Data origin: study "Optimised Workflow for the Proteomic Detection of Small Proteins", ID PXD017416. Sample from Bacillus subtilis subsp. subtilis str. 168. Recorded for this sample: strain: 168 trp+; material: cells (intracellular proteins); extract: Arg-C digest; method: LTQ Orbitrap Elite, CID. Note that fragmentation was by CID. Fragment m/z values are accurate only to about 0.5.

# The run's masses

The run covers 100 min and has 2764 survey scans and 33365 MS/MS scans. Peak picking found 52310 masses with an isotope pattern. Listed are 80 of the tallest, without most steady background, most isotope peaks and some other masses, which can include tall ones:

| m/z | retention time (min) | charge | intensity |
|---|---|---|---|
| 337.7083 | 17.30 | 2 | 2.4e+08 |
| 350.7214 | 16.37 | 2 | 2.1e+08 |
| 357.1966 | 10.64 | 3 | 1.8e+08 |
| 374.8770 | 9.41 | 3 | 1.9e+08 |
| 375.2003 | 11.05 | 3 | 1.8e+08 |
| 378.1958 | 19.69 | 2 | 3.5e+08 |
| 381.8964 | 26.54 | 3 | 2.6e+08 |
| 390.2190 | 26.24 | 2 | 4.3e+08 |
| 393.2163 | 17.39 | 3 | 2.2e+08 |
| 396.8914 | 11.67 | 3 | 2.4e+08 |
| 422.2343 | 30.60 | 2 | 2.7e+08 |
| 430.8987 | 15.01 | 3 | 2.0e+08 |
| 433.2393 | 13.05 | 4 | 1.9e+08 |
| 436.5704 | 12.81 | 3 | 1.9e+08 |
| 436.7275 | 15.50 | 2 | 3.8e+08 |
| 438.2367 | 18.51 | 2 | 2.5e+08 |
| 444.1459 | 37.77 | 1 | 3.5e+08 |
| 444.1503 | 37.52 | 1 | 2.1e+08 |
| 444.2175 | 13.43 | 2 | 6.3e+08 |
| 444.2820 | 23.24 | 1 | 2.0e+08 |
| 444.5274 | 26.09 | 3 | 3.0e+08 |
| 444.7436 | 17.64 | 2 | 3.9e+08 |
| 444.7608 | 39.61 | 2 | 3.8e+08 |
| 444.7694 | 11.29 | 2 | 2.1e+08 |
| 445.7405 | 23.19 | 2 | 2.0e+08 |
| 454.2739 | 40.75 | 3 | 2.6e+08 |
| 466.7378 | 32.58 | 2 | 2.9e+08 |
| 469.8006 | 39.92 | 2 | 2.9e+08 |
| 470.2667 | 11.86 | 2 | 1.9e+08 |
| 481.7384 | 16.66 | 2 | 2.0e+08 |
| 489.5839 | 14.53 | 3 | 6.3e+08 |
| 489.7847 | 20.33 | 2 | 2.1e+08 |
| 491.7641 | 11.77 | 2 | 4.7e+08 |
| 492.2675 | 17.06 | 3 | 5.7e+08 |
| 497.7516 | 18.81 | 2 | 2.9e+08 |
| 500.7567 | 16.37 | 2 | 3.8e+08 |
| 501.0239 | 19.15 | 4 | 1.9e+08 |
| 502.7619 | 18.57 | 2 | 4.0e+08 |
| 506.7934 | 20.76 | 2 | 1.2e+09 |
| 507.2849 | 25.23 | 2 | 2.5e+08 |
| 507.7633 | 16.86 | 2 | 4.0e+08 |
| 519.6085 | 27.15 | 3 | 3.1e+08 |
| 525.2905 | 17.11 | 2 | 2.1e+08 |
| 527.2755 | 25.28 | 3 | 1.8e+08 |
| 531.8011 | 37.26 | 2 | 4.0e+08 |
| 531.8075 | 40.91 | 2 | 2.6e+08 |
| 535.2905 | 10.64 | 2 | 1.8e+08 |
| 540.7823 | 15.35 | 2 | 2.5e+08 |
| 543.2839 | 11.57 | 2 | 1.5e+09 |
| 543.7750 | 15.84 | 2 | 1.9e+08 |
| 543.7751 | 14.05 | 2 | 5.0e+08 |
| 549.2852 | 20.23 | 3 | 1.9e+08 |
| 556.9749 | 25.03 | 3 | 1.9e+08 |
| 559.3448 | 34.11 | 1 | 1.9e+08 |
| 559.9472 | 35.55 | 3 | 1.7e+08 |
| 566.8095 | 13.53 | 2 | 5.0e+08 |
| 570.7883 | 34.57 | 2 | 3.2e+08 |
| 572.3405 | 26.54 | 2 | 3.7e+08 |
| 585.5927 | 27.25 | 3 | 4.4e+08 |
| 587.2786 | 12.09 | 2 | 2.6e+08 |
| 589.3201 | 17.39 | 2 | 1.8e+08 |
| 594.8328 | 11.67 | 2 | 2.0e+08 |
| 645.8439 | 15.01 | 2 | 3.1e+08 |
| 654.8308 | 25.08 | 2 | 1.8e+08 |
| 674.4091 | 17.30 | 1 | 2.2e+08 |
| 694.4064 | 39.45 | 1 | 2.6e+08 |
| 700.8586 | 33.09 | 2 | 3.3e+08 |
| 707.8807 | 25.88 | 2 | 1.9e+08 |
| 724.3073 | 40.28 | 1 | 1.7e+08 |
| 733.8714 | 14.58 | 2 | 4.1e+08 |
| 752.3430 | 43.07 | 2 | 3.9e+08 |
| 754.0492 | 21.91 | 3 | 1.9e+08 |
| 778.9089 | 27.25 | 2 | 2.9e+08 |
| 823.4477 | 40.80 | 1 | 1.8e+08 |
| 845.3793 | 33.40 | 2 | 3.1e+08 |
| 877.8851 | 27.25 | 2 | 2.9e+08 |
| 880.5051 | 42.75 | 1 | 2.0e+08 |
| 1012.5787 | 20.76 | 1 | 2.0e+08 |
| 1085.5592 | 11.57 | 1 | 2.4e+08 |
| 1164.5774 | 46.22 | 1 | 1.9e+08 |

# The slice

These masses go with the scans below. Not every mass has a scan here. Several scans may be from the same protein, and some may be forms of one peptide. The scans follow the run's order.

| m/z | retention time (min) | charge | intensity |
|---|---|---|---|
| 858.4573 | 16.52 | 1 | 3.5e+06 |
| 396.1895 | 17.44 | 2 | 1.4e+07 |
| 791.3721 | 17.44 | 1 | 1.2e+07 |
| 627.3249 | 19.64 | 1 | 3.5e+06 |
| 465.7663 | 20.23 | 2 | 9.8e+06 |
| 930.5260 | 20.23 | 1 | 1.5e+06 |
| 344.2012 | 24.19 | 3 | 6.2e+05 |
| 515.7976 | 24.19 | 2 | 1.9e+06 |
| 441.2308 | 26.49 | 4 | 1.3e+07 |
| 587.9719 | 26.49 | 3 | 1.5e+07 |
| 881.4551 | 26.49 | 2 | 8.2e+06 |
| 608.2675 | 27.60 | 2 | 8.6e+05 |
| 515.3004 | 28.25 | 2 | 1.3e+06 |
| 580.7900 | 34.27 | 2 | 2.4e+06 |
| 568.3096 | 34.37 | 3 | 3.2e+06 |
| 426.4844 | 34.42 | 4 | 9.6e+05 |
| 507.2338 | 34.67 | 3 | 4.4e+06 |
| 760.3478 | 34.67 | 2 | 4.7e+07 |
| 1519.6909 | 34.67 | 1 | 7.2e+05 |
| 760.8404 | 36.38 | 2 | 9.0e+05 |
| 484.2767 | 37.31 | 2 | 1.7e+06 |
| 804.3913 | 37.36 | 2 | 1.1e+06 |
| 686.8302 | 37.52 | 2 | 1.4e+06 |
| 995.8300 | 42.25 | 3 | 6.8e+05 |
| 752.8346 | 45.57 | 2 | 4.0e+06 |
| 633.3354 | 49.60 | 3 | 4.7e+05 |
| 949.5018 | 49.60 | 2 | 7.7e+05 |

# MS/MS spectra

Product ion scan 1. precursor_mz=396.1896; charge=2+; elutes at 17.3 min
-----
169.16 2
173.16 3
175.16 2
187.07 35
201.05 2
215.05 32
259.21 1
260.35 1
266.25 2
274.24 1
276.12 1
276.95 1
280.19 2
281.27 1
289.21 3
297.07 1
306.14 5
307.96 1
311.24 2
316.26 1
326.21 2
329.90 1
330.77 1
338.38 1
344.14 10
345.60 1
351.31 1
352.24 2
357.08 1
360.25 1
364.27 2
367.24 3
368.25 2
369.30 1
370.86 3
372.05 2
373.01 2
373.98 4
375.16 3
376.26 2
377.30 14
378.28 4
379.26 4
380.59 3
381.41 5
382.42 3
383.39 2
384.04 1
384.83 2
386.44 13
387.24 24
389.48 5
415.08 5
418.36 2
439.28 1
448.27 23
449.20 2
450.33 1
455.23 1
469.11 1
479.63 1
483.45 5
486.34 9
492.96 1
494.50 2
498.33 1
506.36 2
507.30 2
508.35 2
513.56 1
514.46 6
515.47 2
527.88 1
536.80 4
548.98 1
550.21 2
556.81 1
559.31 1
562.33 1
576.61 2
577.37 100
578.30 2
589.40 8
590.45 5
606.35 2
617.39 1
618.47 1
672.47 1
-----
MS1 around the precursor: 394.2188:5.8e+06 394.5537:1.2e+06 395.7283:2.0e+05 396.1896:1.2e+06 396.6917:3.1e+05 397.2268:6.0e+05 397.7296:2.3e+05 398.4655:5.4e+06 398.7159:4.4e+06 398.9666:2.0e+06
Assignments:
| m/z | ion |
|---|---|
| 187.07 | a2 |
| 215.05 | b2 |
| 306.14 | y2 |
| 326.21 | b3-18 |
| 344.14 | b3 |
| 377.30 | y3 |
| 378.28 | y3 isotope |
| 387.24 | precursor-18^2+ |
| 415.08 | b4 |
| 448.27 | y4 |
| 449.20 | y4 isotope |
| 486.34 | b5 |
| 577.37 | y5 |
| 578.30 | y5 isotope |
Ranking: {"DVEAAMR": "confident"}
Protein: Large ribosomal subunit protein uL11 (rplK, Q06796)

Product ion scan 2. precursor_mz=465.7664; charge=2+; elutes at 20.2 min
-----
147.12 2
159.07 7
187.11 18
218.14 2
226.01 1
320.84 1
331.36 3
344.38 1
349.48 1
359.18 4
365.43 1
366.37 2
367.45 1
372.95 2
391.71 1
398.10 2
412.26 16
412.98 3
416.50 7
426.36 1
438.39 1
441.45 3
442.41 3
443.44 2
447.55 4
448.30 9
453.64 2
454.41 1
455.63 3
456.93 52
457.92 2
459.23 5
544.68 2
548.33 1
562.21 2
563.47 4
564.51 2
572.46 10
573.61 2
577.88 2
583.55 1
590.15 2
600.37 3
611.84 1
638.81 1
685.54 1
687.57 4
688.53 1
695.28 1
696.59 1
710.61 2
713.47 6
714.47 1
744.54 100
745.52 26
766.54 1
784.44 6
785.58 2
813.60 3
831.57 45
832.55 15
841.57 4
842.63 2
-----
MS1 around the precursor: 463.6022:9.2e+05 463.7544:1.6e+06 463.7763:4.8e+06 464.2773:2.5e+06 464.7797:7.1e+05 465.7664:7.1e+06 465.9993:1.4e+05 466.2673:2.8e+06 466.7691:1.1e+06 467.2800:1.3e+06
Assignments:
| m/z | ion |
|---|---|
| 147.12 | y1 |
| 187.11 | b2 |
| 218.14 | y2 |
| 331.36 | y3 |
| 359.18 | b4 |
| 416.50 | y8^2+ |
| 441.45 | y4-18 |
| 442.41 | y4-17 |
| 456.93 | precursor-18^2+ |
| 572.46 | y5 |
| 573.61 | y5 isotope |
| 600.37 | b6 |
| 687.57 | y6 |
| 688.53 | y6 isotope |
| 713.47 | b7 |
| 714.47 | b7 isotope |
| 744.54 | y7 |
| 745.52 | y7 isotope |
| 784.44 | b8 |
| 785.58 | b8 isotope |
| 813.60 | y8-18 |
| 831.57 | y8 |
| 832.55 | y8 isotope |
Ranking: {"VSGDLQIAK": "confident"}
Protein: Ribosome-binding factor A (rbfA, P32731)

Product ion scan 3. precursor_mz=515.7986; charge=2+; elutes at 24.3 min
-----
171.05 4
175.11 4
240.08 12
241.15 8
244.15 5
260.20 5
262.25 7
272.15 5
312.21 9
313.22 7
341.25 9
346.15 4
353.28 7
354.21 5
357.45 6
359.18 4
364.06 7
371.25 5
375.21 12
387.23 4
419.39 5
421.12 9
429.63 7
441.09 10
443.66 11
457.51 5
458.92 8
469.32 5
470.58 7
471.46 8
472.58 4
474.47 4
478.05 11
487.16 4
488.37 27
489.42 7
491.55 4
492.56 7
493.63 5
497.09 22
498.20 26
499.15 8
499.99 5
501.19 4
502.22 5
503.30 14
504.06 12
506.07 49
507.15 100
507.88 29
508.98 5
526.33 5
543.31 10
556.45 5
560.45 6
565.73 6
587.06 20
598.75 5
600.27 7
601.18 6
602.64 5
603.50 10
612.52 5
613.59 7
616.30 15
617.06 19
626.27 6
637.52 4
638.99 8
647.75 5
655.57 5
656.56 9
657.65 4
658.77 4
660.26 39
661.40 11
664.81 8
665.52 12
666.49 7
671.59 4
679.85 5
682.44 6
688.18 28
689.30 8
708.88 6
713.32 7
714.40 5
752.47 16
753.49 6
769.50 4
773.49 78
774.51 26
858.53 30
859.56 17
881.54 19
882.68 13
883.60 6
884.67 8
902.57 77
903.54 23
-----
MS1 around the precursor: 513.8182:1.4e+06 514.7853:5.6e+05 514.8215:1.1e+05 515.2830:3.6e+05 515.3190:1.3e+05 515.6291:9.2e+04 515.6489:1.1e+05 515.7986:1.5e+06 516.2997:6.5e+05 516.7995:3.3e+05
Assignments:
| m/z | ion |
|---|---|
| 175.11 | y1 |
| 240.08 | b2-18 |
| 244.15 | y2-18 |
| 262.25 | y2 |
| 353.28 | b3-18 |
| 371.25 | b3 |
| 375.21 | y3 |
| 488.37 | y4 |
| 489.42 | y4 isotope |
| 507.15 | precursor-18^2+ |
| 526.33 | b5-17 |
| 543.31 | b5 |
| 603.50 | y5 |
| 660.26 | y6 |
| 661.40 | y6 isotope |
| 752.47 | b7-17 |
| 753.49 | b7-17 isotope |
| 769.50 | b7 |
| 773.49 | y7 |
| 774.51 | y7 isotope |
| 902.57 | y8 |
| 903.54 | y8 isotope |
Ranking: {"KELGDIISR": "confident"}
Protein: Ribosome-binding factor A (rbfA, P32731)

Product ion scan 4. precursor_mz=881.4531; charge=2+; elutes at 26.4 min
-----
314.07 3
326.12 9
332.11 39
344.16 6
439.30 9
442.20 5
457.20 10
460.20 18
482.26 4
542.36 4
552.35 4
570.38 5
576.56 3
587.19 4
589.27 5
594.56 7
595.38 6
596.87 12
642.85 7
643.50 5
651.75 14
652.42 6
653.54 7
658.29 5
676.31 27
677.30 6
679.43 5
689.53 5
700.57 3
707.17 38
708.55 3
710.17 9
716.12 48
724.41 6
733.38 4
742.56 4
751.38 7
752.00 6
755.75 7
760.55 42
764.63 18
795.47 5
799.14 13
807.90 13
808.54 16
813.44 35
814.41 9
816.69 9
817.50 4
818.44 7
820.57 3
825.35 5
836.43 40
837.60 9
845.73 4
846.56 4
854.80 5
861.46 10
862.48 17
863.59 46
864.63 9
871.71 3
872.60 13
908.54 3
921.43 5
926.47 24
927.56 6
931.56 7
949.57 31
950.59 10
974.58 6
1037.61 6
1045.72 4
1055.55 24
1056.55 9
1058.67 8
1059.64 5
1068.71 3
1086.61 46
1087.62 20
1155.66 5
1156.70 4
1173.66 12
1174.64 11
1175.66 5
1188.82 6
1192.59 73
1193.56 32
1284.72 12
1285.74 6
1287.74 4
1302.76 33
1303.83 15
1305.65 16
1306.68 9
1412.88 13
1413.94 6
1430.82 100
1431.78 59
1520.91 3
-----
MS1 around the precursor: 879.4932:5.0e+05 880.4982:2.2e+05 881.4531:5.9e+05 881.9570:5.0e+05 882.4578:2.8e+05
Assignments:
| m/z | ion |
|---|---|
| 314.07 | y3-18 |
| 326.12 | b3-18 |
| 332.11 | y3 |
| 344.16 | b3 |
| 439.30 | b4-18 |
| 442.20 | y4-18 |
| 457.20 | b4 |
| 460.20 | y4 |
| 542.36 | a5 |
| 552.35 | b5-18 |
| 570.38 | b5 |
| 589.27 | y5 |
| 596.87 | y10^2+ |
| 658.29 | y6-18 |
| 676.31 | y6 |
| 677.30 | y6 isotope |
| 679.43 | a6 |
| 689.53 | b6-18 |
| 710.17 | y12^2+ |
| 716.12 | b12^2+ |
| 760.55 | y13^2+ |
| 764.63 | b13^2+ |
| 795.47 | y7-18 |
| 807.90 | b14^2+ |
| 813.44 | y7 |
| 814.41 | y7 isotope |
| 818.44 | b7-18 |
| 836.43 | b7 |
| 837.60 | b7 isotope |
| 872.60 | precursor-18^2+ |
| 908.54 | y8-18 |
| 926.47 | y8 |
| 927.56 | y8 isotope |
| 931.56 | b8-18 |
| 949.57 | b8 |
| 950.59 | b8 isotope |
| 1055.55 | y9 |
| 1056.55 | y9 isotope |
| 1068.71 | b9-18 |
| 1086.61 | b9 |
| 1087.62 | b9 isotope |
| 1155.66 | b10-18 |
| 1156.70 | b10-18 isotope |
| 1173.66 | b10 |
| 1192.59 | y10 |
| 1193.56 | y10 isotope |
| 1284.72 | b11-18 |
| 1285.74 | b11-18 isotope |
| 1287.74 | y11-18 |
| 1302.76 | b11 |
| 1303.83 | b11 isotope |
| 1305.65 | y11 |
| 1306.68 | y11 isotope |
| 1430.82 | b12 |
| 1431.78 | b12 isotope |
Ranking: {"IETLIHELHSEKPSE": "confident"}
Protein: Ribosome-binding factor A (rbfA, P32731)

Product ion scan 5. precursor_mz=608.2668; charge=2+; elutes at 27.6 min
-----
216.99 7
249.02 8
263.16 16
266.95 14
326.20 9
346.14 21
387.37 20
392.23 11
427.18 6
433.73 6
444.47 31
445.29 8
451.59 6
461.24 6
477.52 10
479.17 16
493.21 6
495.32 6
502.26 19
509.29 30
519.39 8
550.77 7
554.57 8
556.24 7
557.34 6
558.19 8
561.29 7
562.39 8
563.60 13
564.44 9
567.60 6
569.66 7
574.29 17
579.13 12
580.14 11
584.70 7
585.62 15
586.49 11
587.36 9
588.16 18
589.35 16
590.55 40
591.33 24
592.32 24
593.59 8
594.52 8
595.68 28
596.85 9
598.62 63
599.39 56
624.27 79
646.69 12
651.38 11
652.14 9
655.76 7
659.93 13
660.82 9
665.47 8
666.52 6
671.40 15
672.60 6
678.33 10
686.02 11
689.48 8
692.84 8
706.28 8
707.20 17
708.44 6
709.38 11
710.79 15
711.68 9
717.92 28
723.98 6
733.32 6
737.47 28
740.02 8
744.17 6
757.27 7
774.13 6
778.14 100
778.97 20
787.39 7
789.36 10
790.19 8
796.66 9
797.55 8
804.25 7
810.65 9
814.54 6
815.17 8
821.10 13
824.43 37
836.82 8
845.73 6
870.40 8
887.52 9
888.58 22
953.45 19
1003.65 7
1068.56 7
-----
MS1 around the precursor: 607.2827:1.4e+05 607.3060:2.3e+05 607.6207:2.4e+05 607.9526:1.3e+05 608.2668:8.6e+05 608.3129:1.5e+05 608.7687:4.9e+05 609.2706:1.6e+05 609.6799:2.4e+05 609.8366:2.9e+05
Assignments:
| m/z | ion |
|---|---|
| 263.16 | b2 |
| 346.14 | y3 |
| 392.23 | b3 |
| 461.24 | b4-18 |
| 479.17 | b4 |
| 509.29 | y4 |
| 574.29 | b5-18 |
| 592.32 | b5 |
| 624.27 | y5 |
| 737.47 | y6 |
| 824.43 | y7 |
| 870.40 | b7 |
| 953.45 | y8 |
| 1068.56 | y9 |
Ranking: {"FDESIDYGNR": "confident"}
Protein: Ribosome-binding factor A (rbfA, P32731)

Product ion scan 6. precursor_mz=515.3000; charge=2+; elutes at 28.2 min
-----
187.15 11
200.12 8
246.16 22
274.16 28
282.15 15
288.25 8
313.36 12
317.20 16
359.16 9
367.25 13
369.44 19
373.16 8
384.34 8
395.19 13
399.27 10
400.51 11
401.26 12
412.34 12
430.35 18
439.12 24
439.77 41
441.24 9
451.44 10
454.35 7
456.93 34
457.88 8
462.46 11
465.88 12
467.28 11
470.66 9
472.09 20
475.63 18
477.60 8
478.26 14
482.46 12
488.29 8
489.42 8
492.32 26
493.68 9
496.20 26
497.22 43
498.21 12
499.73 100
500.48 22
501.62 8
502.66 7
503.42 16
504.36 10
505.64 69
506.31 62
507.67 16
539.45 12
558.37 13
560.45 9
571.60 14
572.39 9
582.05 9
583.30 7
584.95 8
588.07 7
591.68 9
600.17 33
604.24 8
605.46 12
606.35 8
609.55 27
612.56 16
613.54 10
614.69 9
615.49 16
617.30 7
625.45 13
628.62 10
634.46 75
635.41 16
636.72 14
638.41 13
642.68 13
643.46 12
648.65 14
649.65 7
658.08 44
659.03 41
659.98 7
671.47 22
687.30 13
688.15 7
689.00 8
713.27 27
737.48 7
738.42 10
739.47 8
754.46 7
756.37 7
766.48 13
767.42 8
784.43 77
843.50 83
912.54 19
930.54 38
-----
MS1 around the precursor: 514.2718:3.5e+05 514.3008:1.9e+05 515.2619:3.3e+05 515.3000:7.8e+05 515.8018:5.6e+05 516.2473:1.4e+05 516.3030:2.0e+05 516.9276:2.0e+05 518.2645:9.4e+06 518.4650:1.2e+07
Relative to scan 2, the neutral mass is about 99.07 Da heavier. Shared peaks include that scan's b2, b4, b6 and b8. Shifted by that mass: that scan's y1 to 246.16 (y2 here), y2 to 317.20 (y3 here), y3 to 430.35 (y4 here), y5 to 671.47 (y6 here), y7 to 843.50 (y8 here).
Assignments:
| m/z | ion |
|---|---|
| 187.15 | b2 |
| 246.16 | y2 |
| 317.20 | y3 |
| 359.16 | b4 |
| 412.34 | y4-18 |
| 430.35 | y4 |
| 454.35 | b5-18 |
| 456.93 | b9^2+ or y9-18^2+ |
| 465.88 | y9^2+ |
| 506.31 | precursor-18^2+ |
| 558.37 | y5 |
| 600.17 | b6 |
| 671.47 | y6 |
| 756.37 | a8 |
| 784.43 | b8 |
| 843.50 | y8 |
| 912.54 | b9 |
| 930.54 | y9 |
Ranking: {"VSGDLQIAKV": "confident"}
Protein: Ribosome-binding factor A (rbfA, P32731)

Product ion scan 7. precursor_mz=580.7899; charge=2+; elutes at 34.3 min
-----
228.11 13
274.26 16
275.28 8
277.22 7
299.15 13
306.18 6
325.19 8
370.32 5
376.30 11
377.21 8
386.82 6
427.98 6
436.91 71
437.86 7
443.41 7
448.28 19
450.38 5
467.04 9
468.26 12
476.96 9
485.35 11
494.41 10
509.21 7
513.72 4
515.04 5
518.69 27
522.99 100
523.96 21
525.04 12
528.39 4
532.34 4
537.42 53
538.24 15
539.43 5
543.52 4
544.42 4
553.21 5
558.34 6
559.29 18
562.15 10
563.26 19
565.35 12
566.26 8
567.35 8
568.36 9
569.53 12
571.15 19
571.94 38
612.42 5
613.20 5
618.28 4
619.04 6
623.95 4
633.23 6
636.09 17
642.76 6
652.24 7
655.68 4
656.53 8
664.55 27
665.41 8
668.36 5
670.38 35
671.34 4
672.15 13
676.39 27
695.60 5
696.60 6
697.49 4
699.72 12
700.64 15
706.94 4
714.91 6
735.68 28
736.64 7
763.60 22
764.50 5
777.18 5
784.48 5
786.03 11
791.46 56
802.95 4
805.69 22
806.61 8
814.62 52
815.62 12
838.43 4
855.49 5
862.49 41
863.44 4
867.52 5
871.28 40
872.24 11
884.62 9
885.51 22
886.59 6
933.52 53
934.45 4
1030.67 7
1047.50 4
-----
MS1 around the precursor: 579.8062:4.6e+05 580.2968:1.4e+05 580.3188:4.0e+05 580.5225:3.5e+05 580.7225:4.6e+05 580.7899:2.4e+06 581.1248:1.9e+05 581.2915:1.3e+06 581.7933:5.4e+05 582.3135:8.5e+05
Relative to scan 1, this peptide measures about 369.20 Da heavier. The peaks in common include that scan's y2, y3 and y4. Moved by the same mass: scan 1's b4 to 784.48 (b8 here), b5 to 855.49 (b9 here).
Assignments:
| m/z | ion |
|---|---|
| 228.11 | b2 |
| 299.15 | b3 |
| 306.18 | y2 |
| 370.32 | b4 |
| 377.21 | y3 |
| 448.28 | y4 |
| 468.26 | b5-17 |
| 485.35 | b5 |
| 559.29 | y5-18 |
| 571.94 | precursor-18^2+ |
| 676.39 | y6 |
| 784.48 | b8 |
| 791.46 | y7 |
| 838.43 | b9-17 |
| 855.49 | b9 |
| 862.49 | y8 |
| 863.44 | y8 isotope |
| 933.52 | y9 |
| 934.45 | y9 isotope |
| 1047.50 | y10 |
Ranking: {"LNAADVEAAMR": "confident"}
Protein: Large ribosomal subunit protein uL11 (rplK, Q06796)

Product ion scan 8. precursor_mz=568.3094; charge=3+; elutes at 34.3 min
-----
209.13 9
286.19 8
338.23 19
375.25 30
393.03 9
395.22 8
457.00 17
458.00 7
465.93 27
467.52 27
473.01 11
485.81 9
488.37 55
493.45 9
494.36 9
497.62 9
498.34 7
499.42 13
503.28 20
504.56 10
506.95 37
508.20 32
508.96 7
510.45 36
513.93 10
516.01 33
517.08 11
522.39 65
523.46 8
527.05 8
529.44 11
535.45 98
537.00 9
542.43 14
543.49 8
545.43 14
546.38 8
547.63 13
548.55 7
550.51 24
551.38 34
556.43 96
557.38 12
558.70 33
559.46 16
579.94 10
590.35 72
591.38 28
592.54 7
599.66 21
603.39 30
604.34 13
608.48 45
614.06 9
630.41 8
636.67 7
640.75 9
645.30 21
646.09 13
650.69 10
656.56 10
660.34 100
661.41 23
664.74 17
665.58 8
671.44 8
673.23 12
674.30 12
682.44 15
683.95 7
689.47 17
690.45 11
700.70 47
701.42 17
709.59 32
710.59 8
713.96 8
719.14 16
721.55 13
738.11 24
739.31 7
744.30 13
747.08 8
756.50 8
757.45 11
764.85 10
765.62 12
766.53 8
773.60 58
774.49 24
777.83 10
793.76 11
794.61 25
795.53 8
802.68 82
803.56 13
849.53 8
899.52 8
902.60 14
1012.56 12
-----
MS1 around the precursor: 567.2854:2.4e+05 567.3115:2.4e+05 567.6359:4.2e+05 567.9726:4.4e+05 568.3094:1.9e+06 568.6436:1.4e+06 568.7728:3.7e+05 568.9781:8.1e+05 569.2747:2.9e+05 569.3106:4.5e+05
Compared with scan 3, the neutral mass is about 672.32 Da heavier. Recurring here: that scan's y3, y4, y5, y6 and y8.
Assignments:
| m/z | ion |
|---|---|
| 286.19 | b3 |
| 375.25 | y3 |
| 465.93 | b8^2+ |
| 488.37 | y4 |
| 516.01 | y9^2+ |
| 522.39 | b9^2+ |
| 535.45 | y14^3+ |
| 579.94 | y10^2+ |
| 603.39 | y5 |
| 604.34 | y5 isotope |
| 608.48 | b11^2+ |
| 645.30 | y11^2+ or a6 |
| 660.34 | y6 |
| 661.41 | y6 isotope |
| 709.59 | y12^2+ |
| 721.55 | b13^2+ |
| 802.68 | y14^2+ |
| 902.60 | y8 |
Ranking: {"VGEQMKKELGDIISR": "confident"}
Protein: Ribosome-binding factor A (rbfA, P32731)

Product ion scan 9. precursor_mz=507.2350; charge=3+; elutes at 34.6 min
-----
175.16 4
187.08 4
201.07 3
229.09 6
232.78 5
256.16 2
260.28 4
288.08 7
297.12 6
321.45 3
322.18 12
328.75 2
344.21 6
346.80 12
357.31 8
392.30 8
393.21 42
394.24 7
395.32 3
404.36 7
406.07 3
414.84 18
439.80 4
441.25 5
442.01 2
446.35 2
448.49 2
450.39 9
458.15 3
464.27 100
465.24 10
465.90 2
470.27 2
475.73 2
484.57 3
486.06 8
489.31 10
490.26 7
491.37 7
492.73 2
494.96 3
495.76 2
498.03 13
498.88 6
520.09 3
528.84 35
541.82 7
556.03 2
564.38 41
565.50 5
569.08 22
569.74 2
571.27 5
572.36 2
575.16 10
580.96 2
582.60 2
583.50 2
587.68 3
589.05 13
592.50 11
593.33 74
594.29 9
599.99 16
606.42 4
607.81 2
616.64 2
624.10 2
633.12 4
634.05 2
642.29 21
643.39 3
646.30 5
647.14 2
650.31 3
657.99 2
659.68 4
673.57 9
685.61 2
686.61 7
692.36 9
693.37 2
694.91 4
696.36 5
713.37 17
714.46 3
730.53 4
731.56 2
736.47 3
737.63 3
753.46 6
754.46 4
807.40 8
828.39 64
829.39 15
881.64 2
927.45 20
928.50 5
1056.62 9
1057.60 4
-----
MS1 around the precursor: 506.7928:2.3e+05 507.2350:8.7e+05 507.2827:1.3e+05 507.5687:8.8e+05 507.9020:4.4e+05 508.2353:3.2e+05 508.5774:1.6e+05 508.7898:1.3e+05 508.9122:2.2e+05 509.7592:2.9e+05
Assignments:
| m/z | ion |
|---|---|
| 175.16 | y1 |
| 229.09 | b2 |
| 322.18 | y2 |
| 344.21 | b3 |
| 346.80 | y6^2+ |
| 393.21 | y3 |
| 394.24 | y3 isotope |
| 404.36 | y7^2+ |
| 414.84 | b8^2+ |
| 439.80 | y8^2+ |
| 464.27 | y4 |
| 465.24 | y4 isotope |
| 528.84 | b10^2+ |
| 564.38 | b11^2+ |
| 571.27 | b5 |
| 572.36 | b5 isotope |
| 589.05 | y11^2+ |
| 593.33 | y5 |
| 594.29 | y5 isotope |
| 599.99 | b12^2+ |
| 642.29 | b6 |
| 643.39 | b6 isotope |
| 646.30 | y12^2+ |
| 673.57 | b13^2+ |
| 692.36 | y6 |
| 693.37 | y6 isotope |
| 694.91 | y13^2+ |
| 713.37 | b7 |
| 714.46 | b7 isotope |
| 807.40 | y7 |
| 828.39 | b8 |
| 829.39 | b8 isotope |
| 927.45 | b9 |
| 928.50 | b9 isotope |
| 1056.62 | b10 |
| 1057.60 | b10 isotope |
Ranking: {"MPDLNAADVEAAM[Oxidation]R": "confident"}
Protein: Large ribosomal subunit protein uL11 (rplK, Q06796)

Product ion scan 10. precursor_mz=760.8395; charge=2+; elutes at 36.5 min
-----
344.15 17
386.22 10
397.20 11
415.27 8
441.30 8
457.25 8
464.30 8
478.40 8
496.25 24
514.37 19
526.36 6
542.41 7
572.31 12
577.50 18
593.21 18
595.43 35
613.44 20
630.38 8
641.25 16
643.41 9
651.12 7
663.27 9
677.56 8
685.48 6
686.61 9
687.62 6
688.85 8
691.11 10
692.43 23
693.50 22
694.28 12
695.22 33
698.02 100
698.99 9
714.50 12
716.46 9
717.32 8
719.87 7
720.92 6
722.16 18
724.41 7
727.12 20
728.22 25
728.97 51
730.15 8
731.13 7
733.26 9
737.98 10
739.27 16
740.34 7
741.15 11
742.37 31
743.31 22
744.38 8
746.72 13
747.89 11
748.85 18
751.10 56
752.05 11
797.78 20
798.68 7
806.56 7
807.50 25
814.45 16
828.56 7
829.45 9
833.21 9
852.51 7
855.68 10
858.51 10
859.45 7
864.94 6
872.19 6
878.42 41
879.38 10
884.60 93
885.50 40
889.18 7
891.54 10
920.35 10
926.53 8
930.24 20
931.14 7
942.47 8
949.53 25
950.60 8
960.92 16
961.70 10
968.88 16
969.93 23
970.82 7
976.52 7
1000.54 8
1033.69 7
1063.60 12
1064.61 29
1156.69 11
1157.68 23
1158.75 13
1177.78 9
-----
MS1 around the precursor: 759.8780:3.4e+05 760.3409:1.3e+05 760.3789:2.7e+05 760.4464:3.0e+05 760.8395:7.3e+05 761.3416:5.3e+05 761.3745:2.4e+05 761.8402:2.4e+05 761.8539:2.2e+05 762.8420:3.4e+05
Relative to scan 9, the neutral mass is about 0.98 Da heavier. The peaks in common include that scan's b3, y4, y5, y6, y7 and y13^2+.
Assignments:
| m/z | ion |
|---|---|
| 344.15 | b3 |
| 457.25 | b4 |
| 464.30 | y4 |
| 572.31 | b5 |
| 593.21 | y5 |
| 643.41 | b6 |
| 692.43 | y6 |
| 695.22 | y13^2+ |
| 714.50 | b7 |
| 807.50 | y7 |
| 829.45 | b8 |
| 878.42 | y8 |
| 879.38 | y8 isotope |
| 949.53 | y9 |
| 950.60 | y9 isotope |
| 1064.61 | y10 |
| 1177.78 | y11 |
Ranking: {"MPDLN[Deamidated]AADVEAAM[Oxidation]R": "fairly confident"}
Protein: Large ribosomal subunit protein uL11 (rplK, Q06796)

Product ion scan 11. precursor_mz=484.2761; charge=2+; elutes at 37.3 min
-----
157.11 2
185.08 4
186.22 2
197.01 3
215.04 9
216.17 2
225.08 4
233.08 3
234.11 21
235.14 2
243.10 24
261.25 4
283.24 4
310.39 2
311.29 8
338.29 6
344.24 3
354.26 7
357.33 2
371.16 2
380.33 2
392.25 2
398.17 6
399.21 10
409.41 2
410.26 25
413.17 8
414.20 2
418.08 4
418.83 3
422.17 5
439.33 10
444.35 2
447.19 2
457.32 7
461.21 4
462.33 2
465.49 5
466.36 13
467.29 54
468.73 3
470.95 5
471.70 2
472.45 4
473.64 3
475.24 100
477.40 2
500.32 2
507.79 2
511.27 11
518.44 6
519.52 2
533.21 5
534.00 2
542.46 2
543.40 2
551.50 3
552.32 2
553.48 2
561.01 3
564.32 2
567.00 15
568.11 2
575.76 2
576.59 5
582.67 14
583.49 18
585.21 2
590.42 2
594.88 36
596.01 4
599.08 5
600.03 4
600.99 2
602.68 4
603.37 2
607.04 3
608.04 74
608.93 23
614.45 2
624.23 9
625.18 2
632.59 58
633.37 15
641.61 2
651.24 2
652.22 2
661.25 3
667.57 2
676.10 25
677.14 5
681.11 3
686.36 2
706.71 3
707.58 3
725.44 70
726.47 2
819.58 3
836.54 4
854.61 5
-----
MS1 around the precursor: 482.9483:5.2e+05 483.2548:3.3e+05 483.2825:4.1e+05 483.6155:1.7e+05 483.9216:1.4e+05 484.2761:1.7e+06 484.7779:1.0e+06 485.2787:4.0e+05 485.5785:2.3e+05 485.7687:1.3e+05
Against scan 4, this peptide measures about 794.35 Da lighter. The peaks in common include scan 4's b3 and b4. Shifted by that mass: scan 4's y9 to 261.25 (y2 here), y10 to 398.17 (y3 here), y11 to 511.27 (y4 here).
Assignments:
| m/z | ion |
|---|---|
| 215.04 | a2 |
| 225.08 | b2-18 |
| 243.10 | b2 |
| 261.25 | y2 |
| 344.24 | b3 |
| 398.17 | y3 |
| 439.33 | b4-18 |
| 457.32 | b4 |
| 475.24 | precursor-18^2+ |
| 511.27 | y4 |
| 624.23 | y5 |
| 625.18 | y5 isotope |
| 725.44 | y6 |
| 726.47 | y6 isotope |
Ranking: {"IETLIHEL": "confident"}
Protein: Ribosome-binding factor A (rbfA, P32731)

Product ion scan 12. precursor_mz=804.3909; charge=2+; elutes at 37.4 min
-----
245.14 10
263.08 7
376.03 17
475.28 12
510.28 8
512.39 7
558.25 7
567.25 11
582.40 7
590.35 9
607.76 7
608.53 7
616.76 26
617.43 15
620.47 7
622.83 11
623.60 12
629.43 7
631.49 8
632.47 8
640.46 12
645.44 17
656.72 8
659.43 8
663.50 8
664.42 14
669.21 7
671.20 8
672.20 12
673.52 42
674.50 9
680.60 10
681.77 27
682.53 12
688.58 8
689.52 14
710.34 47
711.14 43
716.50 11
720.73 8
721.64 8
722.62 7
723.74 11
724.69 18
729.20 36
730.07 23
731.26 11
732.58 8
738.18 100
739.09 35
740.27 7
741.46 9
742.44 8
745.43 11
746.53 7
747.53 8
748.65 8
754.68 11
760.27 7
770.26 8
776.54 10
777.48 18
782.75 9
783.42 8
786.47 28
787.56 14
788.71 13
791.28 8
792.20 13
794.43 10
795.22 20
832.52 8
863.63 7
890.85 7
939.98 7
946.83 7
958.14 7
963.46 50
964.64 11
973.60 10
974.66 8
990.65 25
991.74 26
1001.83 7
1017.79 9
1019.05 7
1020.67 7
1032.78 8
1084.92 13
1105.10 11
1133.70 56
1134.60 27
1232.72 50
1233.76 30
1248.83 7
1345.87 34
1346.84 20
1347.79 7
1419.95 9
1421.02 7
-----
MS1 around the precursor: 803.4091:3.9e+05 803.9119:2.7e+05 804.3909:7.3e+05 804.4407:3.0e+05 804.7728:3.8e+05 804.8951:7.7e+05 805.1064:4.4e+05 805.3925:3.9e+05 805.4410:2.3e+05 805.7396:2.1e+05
Assignments:
| m/z | ion |
|---|---|
| 245.14 | y2-18 |
| 263.08 | y2 |
| 376.03 | y3 |
| 475.28 | y4 |
| 645.44 | y6 |
| 673.52 | b13^2+ |
| 689.52 | y13^2+ |
| 738.18 | b14^2+ |
| 745.43 | b7 |
| 746.53 | b7 isotope |
| 776.54 | y7 |
| 832.52 | b8 |
| 863.63 | y8 |
| 963.46 | b9 |
| 964.64 | b9 isotope |
| 1020.67 | b10 |
| 1133.70 | b11 |
| 1134.60 | b11 isotope |
| 1232.72 | b12 |
| 1233.76 | b12 isotope |
| 1248.83 | y12 |
| 1345.87 | b13 |
| 1346.84 | b13 isotope |
Ranking: {"MVEGTARSMGIVIED": "confident"}
Protein: Large ribosomal subunit protein uL11 (rplK, Q06796)

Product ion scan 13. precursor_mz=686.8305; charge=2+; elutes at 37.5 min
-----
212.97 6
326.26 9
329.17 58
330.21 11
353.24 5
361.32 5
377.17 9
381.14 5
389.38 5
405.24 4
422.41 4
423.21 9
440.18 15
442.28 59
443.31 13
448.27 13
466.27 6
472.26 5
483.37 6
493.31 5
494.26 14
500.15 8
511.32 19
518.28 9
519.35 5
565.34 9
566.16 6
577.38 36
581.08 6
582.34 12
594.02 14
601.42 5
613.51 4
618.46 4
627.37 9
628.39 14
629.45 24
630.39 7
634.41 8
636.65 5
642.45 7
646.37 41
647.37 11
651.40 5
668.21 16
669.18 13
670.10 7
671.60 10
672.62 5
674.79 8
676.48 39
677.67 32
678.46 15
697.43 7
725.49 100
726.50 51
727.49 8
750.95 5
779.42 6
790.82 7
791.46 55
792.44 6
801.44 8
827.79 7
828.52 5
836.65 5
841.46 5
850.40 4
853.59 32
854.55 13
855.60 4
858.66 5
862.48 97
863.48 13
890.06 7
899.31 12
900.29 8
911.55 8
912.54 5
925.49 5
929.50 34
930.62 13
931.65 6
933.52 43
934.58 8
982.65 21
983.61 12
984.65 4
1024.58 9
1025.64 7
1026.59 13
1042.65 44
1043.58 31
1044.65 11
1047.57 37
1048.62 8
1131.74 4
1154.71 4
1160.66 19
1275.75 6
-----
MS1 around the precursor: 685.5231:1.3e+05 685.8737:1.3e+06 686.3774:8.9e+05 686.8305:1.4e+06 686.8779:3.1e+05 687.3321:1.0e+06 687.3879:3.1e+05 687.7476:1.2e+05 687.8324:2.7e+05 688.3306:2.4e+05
Relative to scan 7, this peptide measures about 212.08 Da heavier. Shared peaks include scan 7's y3, y4, y6, y7, y8, y9 and y10. Moved by the same mass: that scan's b2 to 440.18 (b4 here), b3 to 511.32 (b5 here), b4 to 582.34 (b6 here), b5 to 697.43 (b7 here).
Assignments:
| m/z | ion |
|---|---|
| 326.26 | b3 |
| 377.17 | y3 |
| 422.41 | b4-18 |
| 423.21 | b4-17 |
| 440.18 | b4 |
| 448.27 | y4 |
| 483.37 | a5 |
| 493.31 | b5-18 |
| 494.26 | b5-17 |
| 511.32 | b5 |
| 565.34 | b6-17 |
| 577.38 | y5 |
| 582.34 | b6 |
| 676.48 | y6 |
| 697.43 | b7 |
| 779.42 | b8-17 |
| 791.46 | y7 |
| 792.44 | y7 isotope |
| 862.48 | y8 |
| 863.48 | y8 isotope |
| 925.49 | b9 |
| 933.52 | y9 |
| 934.58 | y9 isotope |
| 1047.57 | y10 |
| 1048.62 | y10 isotope |
| 1160.66 | y11 |
| 1275.75 | y12 |
Ranking: {"PDLNAADVEAAMR": "confident"}
Protein: Large ribosomal subunit protein uL11 (rplK, Q06796)

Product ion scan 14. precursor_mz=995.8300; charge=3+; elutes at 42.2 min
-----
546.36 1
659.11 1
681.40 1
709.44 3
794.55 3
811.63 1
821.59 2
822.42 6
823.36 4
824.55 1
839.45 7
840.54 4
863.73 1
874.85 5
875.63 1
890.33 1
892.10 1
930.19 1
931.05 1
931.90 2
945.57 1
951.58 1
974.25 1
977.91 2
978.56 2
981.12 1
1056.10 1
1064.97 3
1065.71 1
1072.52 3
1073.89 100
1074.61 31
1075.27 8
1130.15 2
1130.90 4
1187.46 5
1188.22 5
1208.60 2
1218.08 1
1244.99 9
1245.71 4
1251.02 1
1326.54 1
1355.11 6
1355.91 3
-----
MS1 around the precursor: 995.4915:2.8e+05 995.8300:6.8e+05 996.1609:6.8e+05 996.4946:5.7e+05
Assignments:
| m/z | ion |
|---|---|
| 822.42 | b7-17 |
| 823.36 | b7-17 isotope |
| 839.45 | b7 |
| 840.54 | b7 isotope |
| 874.85 | y17^2+ |
| 1064.97 | y21-18^2+ |
| 1073.89 | y21^2+ |
| 1130.90 | y22^2+ |
| 1187.46 | y23^2+ |
| 1244.99 | y24^2+ |
| 1355.11 | y26^2+ |
Ranking: {"LYGYDNIPSTLPETAGTTGGLTPYQ[Deamidated]AKR": "tentative", "LYGYDN[Deamidated]IPSTLPETAGTTGGLTPYQAKR": "doubtful", "LYGYDNIPSTLPETAGTTGGLTPYQAKR with an M+1 precursor": "doubtful"}
Protein: Phenylalanine--tRNA ligase beta subunit (pheT, P17922), if the peptide is right

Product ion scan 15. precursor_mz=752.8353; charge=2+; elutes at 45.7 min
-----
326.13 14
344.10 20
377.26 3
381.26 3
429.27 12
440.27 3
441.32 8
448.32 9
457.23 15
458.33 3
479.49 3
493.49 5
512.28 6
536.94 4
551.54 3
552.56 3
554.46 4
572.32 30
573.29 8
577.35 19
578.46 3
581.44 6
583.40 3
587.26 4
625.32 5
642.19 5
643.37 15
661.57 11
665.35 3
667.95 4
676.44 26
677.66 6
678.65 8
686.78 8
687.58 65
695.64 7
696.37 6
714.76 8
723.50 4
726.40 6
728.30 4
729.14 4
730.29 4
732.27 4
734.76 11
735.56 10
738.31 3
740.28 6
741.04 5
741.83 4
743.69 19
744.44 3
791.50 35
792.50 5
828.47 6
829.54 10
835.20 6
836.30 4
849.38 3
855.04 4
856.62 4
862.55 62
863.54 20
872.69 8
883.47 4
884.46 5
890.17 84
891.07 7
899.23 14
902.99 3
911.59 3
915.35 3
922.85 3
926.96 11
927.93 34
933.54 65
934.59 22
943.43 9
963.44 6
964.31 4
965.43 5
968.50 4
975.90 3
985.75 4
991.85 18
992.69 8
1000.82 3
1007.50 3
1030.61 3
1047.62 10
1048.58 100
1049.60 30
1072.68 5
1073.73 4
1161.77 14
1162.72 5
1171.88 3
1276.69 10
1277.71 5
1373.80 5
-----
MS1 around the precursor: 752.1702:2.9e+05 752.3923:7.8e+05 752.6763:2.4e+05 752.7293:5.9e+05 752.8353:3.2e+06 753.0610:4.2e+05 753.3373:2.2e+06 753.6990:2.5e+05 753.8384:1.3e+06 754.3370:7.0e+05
Against scan 10, the neutral mass is about 16.01 Da lighter. Shared peaks include that scan's b3, b4, b5, b6 and b8. Shifted by that mass: scan 10's y4 to 448.32, y5 to 577.35, y6 to 676.44, y7 to 791.50, y8 to 862.55.
Assignments:
| m/z | ion |
|---|---|
| 326.13 | b3-18 |
| 344.10 | b3 |
| 377.26 | y3 |
| 429.27 | a4 |
| 448.32 | y4 |
| 457.23 | b4 |
| 458.33 | b4 isotope |
| 572.32 | b5 |
| 573.29 | b5 isotope |
| 577.35 | y5 |
| 578.46 | y5 isotope |
| 625.32 | b6-18 |
| 643.37 | b6 |
| 676.44 | y6 |
| 678.65 | y13-18^2+ |
| 687.58 | y13^2+ |
| 696.37 | b7-18 |
| 791.50 | y7 |
| 792.50 | y7 isotope |
| 829.54 | b8 |
| 862.55 | y8 |
| 863.54 | y8 isotope |
| 933.54 | y9 |
| 934.59 | y9 isotope |
| 1030.61 | y10-18 |
| 1048.58 | y10 |
| 1049.60 | y10 isotope |
| 1161.77 | y11 |
| 1162.72 | y11 isotope |
| 1276.69 | y12 |
| 1277.71 | y12 isotope |
| 1373.80 | y13 |
Ranking: {"MPDLN[Deamidated]AADVEAAMR": "confident"}
Protein: Large ribosomal subunit protein uL11 (rplK, Q06796)

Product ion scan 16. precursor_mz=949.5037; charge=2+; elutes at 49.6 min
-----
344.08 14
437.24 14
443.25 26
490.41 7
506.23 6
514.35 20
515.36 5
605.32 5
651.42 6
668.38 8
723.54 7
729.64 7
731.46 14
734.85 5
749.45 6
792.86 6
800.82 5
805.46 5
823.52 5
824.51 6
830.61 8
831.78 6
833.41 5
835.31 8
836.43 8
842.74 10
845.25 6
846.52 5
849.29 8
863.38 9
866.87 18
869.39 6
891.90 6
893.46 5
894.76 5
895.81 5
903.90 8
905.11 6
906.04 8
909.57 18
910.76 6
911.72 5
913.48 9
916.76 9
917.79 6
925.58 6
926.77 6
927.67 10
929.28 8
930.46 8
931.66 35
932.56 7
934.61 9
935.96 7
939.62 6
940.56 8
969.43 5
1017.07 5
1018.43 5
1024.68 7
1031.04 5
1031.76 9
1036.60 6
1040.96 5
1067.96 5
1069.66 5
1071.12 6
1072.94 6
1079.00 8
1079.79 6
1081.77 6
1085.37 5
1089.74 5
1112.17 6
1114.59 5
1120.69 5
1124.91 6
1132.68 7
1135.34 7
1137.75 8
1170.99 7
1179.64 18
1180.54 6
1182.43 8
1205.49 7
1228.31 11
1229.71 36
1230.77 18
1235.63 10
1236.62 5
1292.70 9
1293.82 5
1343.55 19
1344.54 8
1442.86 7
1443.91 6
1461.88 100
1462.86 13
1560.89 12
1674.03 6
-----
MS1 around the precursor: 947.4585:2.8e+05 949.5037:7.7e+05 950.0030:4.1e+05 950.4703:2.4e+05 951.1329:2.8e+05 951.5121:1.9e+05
Assignments:
| m/z | ion |
|---|---|
| 437.24 | b4 |
| 723.54 | y6 |
| 731.46 | y13^2+ |
| 805.46 | y7-17 |
| 909.57 | y8 |
| 910.76 | y8 isotope |
| 940.56 | precursor-18^2+ |
| 1024.68 | y9 |
| 1120.69 | y10-17 |
| 1137.75 | y10 |
| 1461.88 | y13 |
| 1462.86 | y13 isotope |
| 1560.89 | y14 |
| 1674.03 | y15 |
Ranking: {"HSLVPNLLDSVSYNLAR": "fairly confident"}
Protein: Phenylalanine--tRNA ligase beta subunit (pheT, P17922)

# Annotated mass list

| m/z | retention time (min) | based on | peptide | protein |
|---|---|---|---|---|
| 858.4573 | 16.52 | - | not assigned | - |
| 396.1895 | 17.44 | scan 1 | DVEAAMR | rplK |
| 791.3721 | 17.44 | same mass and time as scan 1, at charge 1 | DVEAAMR | rplK |
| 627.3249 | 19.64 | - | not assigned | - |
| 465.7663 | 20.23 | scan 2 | VSGDLQIAK | rbfA |
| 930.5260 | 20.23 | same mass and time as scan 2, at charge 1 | VSGDLQIAK | rbfA |
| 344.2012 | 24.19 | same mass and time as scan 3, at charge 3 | KELGDIISR | rbfA |
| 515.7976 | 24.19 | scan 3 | KELGDIISR | rbfA |
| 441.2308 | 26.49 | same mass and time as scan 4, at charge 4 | IETLIHELHSEKPSE | rbfA |
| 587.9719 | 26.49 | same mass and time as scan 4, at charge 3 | IETLIHELHSEKPSE | rbfA |
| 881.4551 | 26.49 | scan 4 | IETLIHELHSEKPSE | rbfA |
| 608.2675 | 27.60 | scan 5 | FDESIDYGNR | rbfA |
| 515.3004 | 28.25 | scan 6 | VSGDLQIAKV | rbfA |
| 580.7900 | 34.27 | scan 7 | LNAADVEAAMR | rplK |
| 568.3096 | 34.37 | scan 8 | VGEQMKKELGDIISR | rbfA |
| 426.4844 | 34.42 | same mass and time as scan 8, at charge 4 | VGEQMKKELGDIISR | rbfA |
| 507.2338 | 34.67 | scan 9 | MPDLNAADVEAAM[Oxidation]R | rplK |
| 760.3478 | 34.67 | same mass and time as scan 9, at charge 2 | MPDLNAADVEAAM[Oxidation]R | rplK |
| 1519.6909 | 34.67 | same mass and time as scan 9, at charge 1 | MPDLNAADVEAAM[Oxidation]R | rplK |
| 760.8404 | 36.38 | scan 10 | MPDLN[Deamidated]AADVEAAM[Oxidation]R | rplK |
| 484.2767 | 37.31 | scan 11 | IETLIHEL | rbfA |
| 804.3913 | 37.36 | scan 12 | MVEGTARSMGIVIED | rplK |
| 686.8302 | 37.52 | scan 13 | PDLNAADVEAAMR | rplK |
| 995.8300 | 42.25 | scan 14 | LYGYDNIPSTLPETAGTTGGLTPYQ[Deamidated]AKR (only a guess) | pheT, if the peptide is right |
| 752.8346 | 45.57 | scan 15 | MPDLN[Deamidated]AADVEAAMR | rplK |
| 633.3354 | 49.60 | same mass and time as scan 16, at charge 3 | HSLVPNLLDSVSYNLAR | pheT |
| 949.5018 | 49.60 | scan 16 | HSLVPNLLDSVSYNLAR | pheT |

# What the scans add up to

- Scans 1, 7, 9, 10, 12, 13 and 15: 5 peptides of Large ribosomal subunit protein uL11 (rplK, Q06796). These scans cover residues 113-141 of its 141 residues.
- Scans 2, 3, 4, 5, 6, 8 and 11: 7 peptides of Ribosome-binding factor A (rbfA, P32731). These scans cover residues 8-22, 39-48 and 93-117 of its 117 residues.